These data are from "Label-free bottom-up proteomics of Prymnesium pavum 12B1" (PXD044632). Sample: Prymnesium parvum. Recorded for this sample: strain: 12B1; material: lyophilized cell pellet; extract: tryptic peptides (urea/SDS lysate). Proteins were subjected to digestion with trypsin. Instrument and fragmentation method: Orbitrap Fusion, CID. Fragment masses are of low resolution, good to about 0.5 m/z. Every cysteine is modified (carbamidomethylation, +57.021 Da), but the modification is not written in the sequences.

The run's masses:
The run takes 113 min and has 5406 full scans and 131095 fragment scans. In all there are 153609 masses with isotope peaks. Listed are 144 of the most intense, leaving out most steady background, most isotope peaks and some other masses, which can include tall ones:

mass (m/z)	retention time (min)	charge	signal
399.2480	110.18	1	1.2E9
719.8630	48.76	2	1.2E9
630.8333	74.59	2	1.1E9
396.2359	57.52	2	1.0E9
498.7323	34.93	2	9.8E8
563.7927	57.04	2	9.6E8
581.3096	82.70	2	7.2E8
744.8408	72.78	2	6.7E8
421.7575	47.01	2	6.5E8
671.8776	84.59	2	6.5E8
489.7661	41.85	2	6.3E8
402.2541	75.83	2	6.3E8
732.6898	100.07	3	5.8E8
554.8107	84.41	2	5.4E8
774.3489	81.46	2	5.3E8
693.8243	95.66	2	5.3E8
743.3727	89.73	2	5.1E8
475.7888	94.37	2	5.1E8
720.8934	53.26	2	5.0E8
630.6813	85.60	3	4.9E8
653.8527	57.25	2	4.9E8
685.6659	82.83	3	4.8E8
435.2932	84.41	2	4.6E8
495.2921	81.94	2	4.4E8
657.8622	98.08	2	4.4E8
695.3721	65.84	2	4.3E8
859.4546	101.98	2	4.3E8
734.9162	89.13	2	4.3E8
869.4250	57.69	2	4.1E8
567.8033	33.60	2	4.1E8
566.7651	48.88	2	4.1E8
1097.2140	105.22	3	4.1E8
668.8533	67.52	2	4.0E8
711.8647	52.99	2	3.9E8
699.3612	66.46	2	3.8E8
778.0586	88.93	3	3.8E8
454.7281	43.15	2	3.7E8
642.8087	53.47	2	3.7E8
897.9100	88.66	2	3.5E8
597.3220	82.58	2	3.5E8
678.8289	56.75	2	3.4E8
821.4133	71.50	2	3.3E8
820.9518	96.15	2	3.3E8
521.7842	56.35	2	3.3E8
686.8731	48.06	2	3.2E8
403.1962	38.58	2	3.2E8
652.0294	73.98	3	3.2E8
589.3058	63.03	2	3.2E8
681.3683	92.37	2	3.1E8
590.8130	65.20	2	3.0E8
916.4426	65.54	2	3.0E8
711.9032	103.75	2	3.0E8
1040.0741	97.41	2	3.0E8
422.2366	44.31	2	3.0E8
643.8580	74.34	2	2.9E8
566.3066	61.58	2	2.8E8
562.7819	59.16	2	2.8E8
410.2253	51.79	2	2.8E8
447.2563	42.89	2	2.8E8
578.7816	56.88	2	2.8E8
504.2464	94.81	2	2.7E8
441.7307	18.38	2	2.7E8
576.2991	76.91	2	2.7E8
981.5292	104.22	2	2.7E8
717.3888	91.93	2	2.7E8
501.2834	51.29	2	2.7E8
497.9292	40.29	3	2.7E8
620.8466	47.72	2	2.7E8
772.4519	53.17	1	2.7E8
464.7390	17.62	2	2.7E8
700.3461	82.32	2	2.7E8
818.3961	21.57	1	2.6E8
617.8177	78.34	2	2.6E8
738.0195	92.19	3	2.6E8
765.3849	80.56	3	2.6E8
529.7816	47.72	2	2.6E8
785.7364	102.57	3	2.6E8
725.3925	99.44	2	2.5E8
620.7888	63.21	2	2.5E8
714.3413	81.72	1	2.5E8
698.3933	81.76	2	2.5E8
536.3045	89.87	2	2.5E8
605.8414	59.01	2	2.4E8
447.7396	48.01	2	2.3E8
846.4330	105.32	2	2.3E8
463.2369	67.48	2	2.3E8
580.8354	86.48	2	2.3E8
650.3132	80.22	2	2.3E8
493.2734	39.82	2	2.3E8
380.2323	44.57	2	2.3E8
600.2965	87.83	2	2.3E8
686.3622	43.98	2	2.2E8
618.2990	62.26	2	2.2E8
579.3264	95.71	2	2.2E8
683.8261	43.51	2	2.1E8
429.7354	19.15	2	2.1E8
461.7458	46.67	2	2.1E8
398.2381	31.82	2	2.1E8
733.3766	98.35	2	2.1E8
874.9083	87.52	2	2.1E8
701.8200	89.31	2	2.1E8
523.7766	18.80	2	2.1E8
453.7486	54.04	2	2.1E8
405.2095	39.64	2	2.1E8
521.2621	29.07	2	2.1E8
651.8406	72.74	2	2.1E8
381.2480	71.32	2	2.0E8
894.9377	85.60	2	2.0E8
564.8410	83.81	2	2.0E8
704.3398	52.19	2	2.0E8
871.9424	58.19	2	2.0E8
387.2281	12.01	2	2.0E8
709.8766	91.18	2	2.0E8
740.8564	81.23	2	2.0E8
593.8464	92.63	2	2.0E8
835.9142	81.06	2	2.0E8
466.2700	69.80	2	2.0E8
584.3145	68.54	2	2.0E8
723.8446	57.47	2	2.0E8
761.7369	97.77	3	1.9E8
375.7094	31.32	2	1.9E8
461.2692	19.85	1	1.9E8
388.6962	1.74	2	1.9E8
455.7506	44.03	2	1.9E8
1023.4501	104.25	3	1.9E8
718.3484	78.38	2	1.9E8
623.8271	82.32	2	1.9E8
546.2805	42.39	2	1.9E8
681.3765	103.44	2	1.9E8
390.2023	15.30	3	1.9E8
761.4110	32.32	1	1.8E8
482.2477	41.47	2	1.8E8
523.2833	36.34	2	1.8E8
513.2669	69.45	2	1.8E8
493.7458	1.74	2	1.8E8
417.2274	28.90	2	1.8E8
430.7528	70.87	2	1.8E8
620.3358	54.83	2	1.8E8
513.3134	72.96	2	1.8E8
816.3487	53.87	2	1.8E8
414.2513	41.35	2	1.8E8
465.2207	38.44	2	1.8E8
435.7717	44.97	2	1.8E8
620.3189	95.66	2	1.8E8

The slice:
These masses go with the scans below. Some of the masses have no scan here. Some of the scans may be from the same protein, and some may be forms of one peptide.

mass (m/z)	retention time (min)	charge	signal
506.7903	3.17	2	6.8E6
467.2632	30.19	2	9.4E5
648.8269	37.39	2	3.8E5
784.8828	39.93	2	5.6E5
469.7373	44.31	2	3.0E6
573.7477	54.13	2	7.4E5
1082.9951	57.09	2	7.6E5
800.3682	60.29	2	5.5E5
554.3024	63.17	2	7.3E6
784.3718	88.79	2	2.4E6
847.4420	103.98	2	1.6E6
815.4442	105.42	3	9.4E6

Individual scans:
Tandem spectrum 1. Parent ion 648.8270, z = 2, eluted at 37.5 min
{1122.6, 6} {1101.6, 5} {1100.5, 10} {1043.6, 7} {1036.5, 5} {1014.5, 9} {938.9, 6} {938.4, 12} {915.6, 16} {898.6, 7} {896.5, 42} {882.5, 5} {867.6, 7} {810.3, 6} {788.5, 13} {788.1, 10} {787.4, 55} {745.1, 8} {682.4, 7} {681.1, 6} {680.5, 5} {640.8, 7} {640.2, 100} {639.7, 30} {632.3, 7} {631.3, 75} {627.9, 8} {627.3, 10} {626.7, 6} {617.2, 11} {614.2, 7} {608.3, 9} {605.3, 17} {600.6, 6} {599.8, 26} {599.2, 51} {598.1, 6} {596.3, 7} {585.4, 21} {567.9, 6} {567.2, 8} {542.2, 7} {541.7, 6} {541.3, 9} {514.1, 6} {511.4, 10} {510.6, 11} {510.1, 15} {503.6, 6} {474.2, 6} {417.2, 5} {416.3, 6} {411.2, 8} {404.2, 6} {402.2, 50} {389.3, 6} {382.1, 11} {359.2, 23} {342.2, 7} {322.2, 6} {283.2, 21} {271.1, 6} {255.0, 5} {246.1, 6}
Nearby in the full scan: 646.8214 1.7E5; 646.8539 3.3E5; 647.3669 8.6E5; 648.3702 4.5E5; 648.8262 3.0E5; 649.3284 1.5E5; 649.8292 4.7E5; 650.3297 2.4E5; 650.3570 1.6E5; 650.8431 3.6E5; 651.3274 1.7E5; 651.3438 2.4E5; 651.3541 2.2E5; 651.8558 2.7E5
Sequence: VPGQQPSEDLAR
Certainty: very strong
Could also be: n/a
From: Acyl-coenzyme A oxidase (AB1Y20_013110, A0AB34IKQ2)
Matched peaks:
246.1	y2
359.2	y3
474.2	y4
787.4	y7
915.6	y8
1043.6	y9
1100.5	y10
599.2	y11++
382.1	b4
510.1	b5
938.4	b9
1122.6	b11
342.2	y3-NH3
585.4	y5-H2O
640.2	precursor-H2O++
1101.6	y10 isotope

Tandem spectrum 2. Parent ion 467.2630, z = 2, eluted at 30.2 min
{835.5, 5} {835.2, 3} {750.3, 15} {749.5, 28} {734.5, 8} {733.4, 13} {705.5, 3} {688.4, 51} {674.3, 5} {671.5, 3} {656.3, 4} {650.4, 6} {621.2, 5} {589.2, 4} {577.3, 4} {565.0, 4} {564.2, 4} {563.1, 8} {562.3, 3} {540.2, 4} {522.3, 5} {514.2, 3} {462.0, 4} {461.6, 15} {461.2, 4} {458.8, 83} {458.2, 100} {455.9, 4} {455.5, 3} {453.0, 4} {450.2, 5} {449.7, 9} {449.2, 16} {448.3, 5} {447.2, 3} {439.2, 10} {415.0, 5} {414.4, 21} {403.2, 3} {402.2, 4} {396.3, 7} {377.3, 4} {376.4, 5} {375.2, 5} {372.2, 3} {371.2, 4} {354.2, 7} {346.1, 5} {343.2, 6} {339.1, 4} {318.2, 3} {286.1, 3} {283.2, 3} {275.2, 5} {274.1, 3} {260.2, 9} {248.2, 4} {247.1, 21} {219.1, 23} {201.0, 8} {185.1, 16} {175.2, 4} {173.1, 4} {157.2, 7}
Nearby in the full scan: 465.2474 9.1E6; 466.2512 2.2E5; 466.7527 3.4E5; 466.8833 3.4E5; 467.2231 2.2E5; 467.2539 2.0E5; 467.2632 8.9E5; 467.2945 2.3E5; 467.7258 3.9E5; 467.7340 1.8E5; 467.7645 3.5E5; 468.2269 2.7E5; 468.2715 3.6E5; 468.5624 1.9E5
Sequence: IATTTADLK
Certainty: very weak
Could also be: n/a
From: Uncharacterized protein (AB1Y20_015009, A0AB34K048), if the peptide is right
Matched peaks:
260.2	y2
375.2	y3
749.5	y7
185.1	b2
286.1	b3
674.3	b7
656.3	b7-H2O
157.2	a2
458.2	precursor-H2O++
750.3	y7 isotope

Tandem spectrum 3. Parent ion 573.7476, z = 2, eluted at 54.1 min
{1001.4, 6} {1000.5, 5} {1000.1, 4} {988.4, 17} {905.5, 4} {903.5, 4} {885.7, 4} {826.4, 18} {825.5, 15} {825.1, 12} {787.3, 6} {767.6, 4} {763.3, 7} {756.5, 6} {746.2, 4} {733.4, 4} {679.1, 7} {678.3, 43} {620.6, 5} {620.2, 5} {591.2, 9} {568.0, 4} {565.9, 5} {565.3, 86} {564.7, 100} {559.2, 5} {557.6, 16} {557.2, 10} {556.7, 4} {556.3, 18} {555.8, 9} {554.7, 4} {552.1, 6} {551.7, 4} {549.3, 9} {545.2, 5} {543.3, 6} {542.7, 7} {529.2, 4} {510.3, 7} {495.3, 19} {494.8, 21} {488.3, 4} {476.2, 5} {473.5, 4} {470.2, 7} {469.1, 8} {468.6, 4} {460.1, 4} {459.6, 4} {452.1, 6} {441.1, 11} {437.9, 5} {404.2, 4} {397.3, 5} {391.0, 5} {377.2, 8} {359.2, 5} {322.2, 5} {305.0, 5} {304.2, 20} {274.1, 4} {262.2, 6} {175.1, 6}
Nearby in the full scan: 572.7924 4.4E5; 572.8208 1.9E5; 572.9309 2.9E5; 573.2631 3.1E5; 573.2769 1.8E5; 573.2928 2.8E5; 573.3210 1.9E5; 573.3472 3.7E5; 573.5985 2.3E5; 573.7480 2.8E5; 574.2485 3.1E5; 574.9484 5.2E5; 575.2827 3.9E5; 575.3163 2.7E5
Sequence: GTYFSDVDDK
Certainty: very strong
Could also be: n/a
From: Protein-tyrosine-phosphatase (AB1Y20_000411, A0AB34KAD0)
Matched peaks:
262.2	y2
377.2	y3
476.2	y4
591.2	y5
678.3	y6
825.5	y7
988.4	y8
494.8	y8++
545.2	y9++
322.2	b3
469.1	b4
556.3	b5
359.2	y3-H2O
304.2	b3-H2O
441.1	a4
564.7	precursor-H2O++
679.1	y6 isotope

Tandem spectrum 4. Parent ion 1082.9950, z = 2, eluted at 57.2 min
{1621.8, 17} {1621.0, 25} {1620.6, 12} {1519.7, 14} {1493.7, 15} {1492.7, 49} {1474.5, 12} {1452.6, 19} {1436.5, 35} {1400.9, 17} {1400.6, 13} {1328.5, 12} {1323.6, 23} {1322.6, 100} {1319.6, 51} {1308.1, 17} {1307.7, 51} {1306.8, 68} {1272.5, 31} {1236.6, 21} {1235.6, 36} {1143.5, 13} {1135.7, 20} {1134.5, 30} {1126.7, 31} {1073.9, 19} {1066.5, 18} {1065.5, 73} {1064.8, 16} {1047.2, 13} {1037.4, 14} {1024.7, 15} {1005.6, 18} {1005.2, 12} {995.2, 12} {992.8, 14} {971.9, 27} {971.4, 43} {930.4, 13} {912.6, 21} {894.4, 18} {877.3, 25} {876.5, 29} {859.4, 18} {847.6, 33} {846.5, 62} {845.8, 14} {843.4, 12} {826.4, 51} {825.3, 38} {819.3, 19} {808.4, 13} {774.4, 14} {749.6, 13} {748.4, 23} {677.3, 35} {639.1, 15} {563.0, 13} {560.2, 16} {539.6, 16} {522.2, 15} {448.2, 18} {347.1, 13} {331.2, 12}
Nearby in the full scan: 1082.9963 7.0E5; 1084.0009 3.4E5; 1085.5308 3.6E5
Sequence: TSNNQGAGLSTEEGAASQDLSK
Certainty: very strong
Could also be: n/a
From: Uncharacterized protein (AB1Y20_015009, A0AB34K048)
Matched peaks:
347.1	y3
677.3	y6
748.4	y7
819.3	y8
876.5	y9
1005.6	y10
1134.5	y11
1235.6	y12
1322.6	y13
1492.7	y15
843.4	b9
930.4	b10
859.4	y9-NH3
825.3	b9-H2O
826.4	b9-NH3
912.6	b10-H2O
1143.5	b12-NH3
1272.5	b13-NH3
1400.6	b15-NH3
1073.9	precursor-H2O++
1135.7	y11 isotope
1236.6	y12 isotope
1323.6	y13 isotope
1493.7	y15 isotope

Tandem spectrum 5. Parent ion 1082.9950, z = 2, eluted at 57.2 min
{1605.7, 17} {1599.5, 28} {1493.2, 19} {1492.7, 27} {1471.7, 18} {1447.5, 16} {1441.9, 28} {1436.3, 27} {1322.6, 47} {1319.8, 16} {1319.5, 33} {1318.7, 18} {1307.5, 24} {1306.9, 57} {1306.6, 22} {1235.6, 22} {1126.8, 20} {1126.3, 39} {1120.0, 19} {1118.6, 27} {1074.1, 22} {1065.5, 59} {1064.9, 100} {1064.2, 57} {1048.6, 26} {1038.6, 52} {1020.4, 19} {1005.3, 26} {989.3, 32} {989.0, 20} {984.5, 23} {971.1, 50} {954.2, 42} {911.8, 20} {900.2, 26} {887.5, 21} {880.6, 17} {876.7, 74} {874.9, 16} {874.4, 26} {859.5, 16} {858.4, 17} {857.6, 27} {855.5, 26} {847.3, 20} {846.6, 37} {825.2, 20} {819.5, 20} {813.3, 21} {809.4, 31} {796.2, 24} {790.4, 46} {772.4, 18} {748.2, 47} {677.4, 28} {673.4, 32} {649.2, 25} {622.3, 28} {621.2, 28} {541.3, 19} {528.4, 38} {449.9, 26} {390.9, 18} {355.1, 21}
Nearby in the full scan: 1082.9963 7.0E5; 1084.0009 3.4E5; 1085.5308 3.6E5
Same precursor as scan 4 and at about the same time. Shared peaks include scan 4's y6, y7, y8, y9, y10, y12, y13 and y15.
Sequence: TSNNQGAGLSTEEGAASQDLSK
Certainty: strong
Could also be: n/a
From: Uncharacterized protein (AB1Y20_015009, A0AB34K048)
Matched peaks:
677.4	y6
748.2	y7
819.5	y8
876.7	y9
1005.3	y10
1235.6	y12
1322.6	y13
1492.7	y15
874.9	y18++
989.3	y20++
673.4	b7
825.2	b9-H2O
1471.7	b16-NH3
1074.1	precursor-H2O++

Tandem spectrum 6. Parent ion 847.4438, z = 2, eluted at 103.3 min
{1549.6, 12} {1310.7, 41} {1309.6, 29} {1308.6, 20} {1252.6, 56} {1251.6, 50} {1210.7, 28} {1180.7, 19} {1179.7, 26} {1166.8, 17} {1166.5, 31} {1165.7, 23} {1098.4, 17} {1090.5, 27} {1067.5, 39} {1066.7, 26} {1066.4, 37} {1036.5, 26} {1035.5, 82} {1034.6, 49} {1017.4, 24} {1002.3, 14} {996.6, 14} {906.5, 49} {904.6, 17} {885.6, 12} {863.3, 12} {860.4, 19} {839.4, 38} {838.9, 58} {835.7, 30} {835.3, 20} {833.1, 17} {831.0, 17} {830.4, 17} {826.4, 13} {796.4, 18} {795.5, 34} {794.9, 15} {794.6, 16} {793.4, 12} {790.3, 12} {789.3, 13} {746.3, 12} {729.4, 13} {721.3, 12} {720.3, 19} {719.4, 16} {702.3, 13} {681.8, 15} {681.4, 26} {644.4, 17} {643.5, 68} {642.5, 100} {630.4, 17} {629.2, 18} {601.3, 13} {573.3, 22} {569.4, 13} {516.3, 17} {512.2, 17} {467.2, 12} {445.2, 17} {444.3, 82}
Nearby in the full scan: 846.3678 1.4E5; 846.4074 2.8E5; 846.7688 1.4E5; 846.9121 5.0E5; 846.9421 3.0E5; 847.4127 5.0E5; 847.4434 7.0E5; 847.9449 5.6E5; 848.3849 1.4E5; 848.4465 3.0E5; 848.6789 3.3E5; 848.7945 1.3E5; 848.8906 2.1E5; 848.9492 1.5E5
Sequence: no confident match

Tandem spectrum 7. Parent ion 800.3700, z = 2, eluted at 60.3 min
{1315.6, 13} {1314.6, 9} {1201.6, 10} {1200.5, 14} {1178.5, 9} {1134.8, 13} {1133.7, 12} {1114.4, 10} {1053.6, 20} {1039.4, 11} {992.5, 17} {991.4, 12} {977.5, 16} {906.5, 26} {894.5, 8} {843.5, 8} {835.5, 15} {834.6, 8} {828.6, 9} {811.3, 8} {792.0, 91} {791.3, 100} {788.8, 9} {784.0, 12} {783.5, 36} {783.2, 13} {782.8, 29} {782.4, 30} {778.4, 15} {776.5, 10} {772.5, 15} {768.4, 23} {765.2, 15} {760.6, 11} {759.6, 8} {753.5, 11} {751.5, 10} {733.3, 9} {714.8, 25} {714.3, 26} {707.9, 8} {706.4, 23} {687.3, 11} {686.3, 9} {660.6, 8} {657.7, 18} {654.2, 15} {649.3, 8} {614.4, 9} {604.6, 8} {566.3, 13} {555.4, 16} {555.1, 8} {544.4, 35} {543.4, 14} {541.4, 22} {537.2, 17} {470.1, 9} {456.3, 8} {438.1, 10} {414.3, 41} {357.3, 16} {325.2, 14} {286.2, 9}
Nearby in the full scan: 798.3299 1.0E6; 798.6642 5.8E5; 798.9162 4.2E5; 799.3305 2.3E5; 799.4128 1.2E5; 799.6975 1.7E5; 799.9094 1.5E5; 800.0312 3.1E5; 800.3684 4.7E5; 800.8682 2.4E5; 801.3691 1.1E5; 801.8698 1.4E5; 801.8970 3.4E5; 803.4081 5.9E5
Sequence: ATINM[Oxidation]M[Oxidation]AEYEGPLK
Certainty: very strong
Could also be: n/a
From: Protein-tyrosine-phosphatase (AB1Y20_000411, A0AB34KAD0)
Matched peaks:
357.3	y3
414.3	y4
543.4	y5
706.4	y6
835.5	y7
906.5	y8
1053.6	y9
1200.5	y10
1314.6	y11
714.3	y12++
286.2	b3
894.5	b8
1039.4	b9-H2O
765.2	b7 or y13++
791.3	precursor-H2O++
1201.6	y10 isotope

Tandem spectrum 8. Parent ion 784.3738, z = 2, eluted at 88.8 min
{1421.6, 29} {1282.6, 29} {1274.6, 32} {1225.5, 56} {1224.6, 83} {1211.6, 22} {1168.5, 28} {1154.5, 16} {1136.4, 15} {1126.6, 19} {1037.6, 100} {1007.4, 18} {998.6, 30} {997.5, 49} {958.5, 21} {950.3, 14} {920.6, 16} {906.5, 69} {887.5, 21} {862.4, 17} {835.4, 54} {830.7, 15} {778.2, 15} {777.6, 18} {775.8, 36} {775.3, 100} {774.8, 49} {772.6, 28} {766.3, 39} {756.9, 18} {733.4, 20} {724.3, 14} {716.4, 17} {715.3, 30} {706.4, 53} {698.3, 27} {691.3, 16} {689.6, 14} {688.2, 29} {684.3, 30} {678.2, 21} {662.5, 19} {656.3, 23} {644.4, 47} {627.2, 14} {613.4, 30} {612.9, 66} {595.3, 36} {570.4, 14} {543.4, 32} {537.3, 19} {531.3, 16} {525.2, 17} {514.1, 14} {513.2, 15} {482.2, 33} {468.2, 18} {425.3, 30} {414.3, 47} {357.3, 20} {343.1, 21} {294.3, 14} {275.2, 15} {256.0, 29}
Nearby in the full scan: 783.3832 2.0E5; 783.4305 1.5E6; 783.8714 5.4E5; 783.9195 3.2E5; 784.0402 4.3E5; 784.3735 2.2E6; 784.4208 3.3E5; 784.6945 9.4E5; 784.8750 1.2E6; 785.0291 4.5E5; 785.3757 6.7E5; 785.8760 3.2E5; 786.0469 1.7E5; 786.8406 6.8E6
Against scan 7, this peptide measures about 31.99 Da lighter. Shared peaks include scan 7's y3, y4, y5, y6, y7 and y8. Moved by the same mass, divided by the ion's charge: that scan's b8 to 862.4, y10 to 1168.5, y11 to 1282.6, y12++ to 698.3.
Sequence: ATINMMAEYEGPLK
Certainty: very strong
Could also be: n/a
From: Protein-tyrosine-phosphatase (AB1Y20_000411, A0AB34KAD0)
Matched peaks:
357.3	y3
414.3	y4
543.4	y5
706.4	y6
835.4	y7
906.5	y8
1037.6	y9
1168.5	y10
1282.6	y11
698.3	y12++
531.3	b5
662.5	b6
733.4	b7
862.4	b8
1154.5	b10
1211.6	b11
1421.6	b13
513.2	b5-H2O
644.4	b6-H2O
1007.4	b9-H2O
1136.4	b10-H2O
1126.6	a10
775.3	precursor-H2O++

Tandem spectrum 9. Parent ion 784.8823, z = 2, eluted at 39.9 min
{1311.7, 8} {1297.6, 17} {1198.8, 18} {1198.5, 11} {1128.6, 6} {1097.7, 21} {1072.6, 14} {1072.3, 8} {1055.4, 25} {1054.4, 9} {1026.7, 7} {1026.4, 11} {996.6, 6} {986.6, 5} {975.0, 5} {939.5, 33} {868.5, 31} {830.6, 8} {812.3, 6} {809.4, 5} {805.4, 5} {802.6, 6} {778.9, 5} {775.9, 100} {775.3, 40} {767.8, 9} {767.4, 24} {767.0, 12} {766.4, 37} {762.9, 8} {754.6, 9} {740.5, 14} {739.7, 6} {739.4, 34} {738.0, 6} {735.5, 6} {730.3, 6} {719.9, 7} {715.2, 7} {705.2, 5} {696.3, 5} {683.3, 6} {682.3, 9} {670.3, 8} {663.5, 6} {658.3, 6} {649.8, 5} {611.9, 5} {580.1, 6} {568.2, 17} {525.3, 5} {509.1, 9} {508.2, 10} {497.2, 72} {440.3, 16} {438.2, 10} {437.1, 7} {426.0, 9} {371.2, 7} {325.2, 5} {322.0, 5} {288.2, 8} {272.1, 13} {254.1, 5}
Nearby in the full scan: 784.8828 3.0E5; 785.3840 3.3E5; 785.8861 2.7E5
Sequence: QELTASAEGNAPQPR
Certainty: very strong
Could also be: n/a
From: Uncharacterized protein (AB1Y20_015009, A0AB34K048)
Matched peaks:
272.1	y2
497.2	y4
568.2	y5
682.3	y6
739.4	y7
868.5	y8
939.5	y9
1026.4	y10
1097.7	y11
1198.8	y12
1311.7	y13
371.2	b3
830.6	b8
1072.6	b11
1297.6	b13
254.1	y2-H2O
525.3	b5-H2O
812.3	b8-H2O
1054.4	b11-H2O
1055.4	b11-NH3
775.9	precursor-H2O++

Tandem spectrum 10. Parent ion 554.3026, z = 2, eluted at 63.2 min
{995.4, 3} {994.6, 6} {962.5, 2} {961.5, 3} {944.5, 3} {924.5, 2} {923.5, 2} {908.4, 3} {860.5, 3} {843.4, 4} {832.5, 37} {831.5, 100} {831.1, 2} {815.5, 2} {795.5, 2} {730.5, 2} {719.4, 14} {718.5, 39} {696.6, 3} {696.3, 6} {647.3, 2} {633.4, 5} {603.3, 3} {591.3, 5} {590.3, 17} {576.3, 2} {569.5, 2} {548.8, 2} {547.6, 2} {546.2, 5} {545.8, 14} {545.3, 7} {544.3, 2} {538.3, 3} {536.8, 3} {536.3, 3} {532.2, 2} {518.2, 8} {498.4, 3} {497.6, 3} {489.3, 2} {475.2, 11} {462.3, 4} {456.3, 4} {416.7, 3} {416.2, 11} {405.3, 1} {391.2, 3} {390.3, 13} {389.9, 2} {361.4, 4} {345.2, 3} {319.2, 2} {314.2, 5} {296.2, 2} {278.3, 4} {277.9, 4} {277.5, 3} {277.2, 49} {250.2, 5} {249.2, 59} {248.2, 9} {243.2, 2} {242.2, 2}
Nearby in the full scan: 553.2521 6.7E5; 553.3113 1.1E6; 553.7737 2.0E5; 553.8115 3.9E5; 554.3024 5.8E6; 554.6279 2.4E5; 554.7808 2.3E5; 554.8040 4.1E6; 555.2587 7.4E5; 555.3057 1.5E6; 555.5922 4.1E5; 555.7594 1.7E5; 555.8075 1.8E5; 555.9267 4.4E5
Sequence: LYLQDNLTK
Certainty: very strong
Could also be: n/a
From: Protein-tyrosine-phosphatase (AB1Y20_000411, A0AB34KAD0)
Matched peaks:
248.2	y2
361.4	y3
475.2	y4
590.3	y5
718.5	y6
831.5	y7
416.2	y7++
994.6	y8
277.2	b2
390.3	b3
633.4	b5
860.5	b7
961.5	b8
843.4	b7-NH3
944.5	b8-NH3
249.2	a2
545.3	precursor-H2O++
391.2	b3 isotope
591.3	y5 isotope
719.4	y6 isotope
832.5	y7 isotope
962.5	b8 isotope
995.4	y8 isotope

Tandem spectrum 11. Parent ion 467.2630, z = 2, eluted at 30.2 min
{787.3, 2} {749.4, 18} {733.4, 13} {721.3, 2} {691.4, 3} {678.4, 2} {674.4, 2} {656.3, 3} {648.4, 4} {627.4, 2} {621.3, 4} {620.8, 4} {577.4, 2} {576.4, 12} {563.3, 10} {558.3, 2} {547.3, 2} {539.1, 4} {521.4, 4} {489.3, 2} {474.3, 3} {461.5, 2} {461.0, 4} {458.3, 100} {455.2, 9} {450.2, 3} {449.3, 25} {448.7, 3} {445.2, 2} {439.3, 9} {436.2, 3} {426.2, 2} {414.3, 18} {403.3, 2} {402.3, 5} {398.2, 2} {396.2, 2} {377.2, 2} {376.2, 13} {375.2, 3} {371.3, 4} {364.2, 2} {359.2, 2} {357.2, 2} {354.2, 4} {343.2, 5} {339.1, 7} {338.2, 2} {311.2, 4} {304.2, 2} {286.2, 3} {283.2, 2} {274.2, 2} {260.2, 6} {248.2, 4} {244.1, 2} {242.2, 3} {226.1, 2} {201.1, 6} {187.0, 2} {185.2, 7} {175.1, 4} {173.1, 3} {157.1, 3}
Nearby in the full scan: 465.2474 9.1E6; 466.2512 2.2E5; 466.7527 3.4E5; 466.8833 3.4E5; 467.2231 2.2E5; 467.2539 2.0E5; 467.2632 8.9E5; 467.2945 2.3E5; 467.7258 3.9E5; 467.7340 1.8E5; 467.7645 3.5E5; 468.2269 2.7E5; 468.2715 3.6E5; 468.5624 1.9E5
Sequence: IATTTADLK
Certainty: moderate
Could also be: n/a
From: Uncharacterized protein (AB1Y20_015009, A0AB34K048), if the peptide is right
Matched peaks:
260.2	y2
375.2	y3
648.4	y6
749.4	y7
185.2	b2
286.2	b3
242.2	y2-H2O
357.2	y3-H2O
656.3	b7-H2O
157.1	a2
458.3	precursor-H2O++

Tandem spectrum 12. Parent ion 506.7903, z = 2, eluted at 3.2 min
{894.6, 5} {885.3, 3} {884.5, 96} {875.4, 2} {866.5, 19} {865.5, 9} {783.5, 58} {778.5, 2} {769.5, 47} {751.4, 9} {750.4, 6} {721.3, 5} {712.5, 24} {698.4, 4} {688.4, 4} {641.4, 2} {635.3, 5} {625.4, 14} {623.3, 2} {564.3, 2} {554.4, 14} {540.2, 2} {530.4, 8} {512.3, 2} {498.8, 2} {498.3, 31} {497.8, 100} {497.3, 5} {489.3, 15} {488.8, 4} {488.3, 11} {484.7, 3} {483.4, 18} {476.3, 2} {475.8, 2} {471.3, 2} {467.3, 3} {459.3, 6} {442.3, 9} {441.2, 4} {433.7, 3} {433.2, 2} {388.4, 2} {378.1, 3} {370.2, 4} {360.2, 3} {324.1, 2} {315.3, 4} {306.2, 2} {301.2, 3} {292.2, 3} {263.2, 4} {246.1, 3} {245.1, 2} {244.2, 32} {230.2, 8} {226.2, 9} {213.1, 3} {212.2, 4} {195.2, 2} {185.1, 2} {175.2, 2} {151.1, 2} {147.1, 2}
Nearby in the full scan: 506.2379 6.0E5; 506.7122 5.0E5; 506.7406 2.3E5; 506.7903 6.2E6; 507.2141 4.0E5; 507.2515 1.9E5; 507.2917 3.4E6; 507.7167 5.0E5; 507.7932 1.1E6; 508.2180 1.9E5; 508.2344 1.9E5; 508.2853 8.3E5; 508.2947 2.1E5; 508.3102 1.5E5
Sequence: KTASAAPAAPK
Certainty: very strong
Could also be: n/a
From: Uncharacterized protein (AB1Y20_013992, A0AB34IHB8)
Matched peaks:
147.1	y1
244.2	y2
315.3	y3
483.4	y5
554.4	y6
625.4	y7
712.5	y8
783.5	y9
884.5	y10
230.2	b2
301.2	b3
459.3	b5
530.4	b6
698.4	b8
769.5	b9
866.5	b10
226.2	y2-H2O
212.2	b2-H2O
370.2	b4-H2O
441.2	b5-H2O
442.3	b5-NH3
512.3	b6-H2O
751.4	b9-H2O
360.2	a4
497.8	precursor-H2O++

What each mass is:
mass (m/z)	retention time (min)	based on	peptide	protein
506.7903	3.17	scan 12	KTASAAPAAPK	Uncharacterized protein (A0AB34IHB8)
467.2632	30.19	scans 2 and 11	IATTTADLK (uncertain)	Uncharacterized protein (A0AB34K048), if the peptide is right
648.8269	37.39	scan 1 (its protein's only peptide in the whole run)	VPGQQPSEDLAR	Acyl-coenzyme A oxidase (A0AB34IKQ2) (rests on one peptide)
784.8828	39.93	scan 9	QELTASAEGNAPQPR	Uncharacterized protein (A0AB34K048)
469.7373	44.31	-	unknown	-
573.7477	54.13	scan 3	GTYFSDVDDK	Protein-tyrosine-phosphatase (A0AB34KAD0)
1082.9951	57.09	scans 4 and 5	TSNNQGAGLSTEEGAASQDLSK	Uncharacterized protein (A0AB34K048)
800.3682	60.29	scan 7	ATINM[Oxidation]M[Oxidation]AEYEGPLK	Protein-tyrosine-phosphatase (A0AB34KAD0)
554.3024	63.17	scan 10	LYLQDNLTK	Protein-tyrosine-phosphatase (A0AB34KAD0)
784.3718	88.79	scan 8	ATINMMAEYEGPLK	Protein-tyrosine-phosphatase (A0AB34KAD0)
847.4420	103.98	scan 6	unknown	-
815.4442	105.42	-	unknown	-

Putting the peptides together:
- Scans 3, 7, 8 and 10: 3 peptides of Protein-tyrosine-phosphatase (AB1Y20_000411, A0AB34KAD0). These scans cover residues 69-78, 102-115 and 205-213 of its 228 residues.
- Scans 4, 5 and 9: 2 peptides of Uncharacterized protein (AB1Y20_015009, A0AB34K048). These scans cover residues 1065-1101 of its 1211 residues. Scans 2 and 11 may belong here too.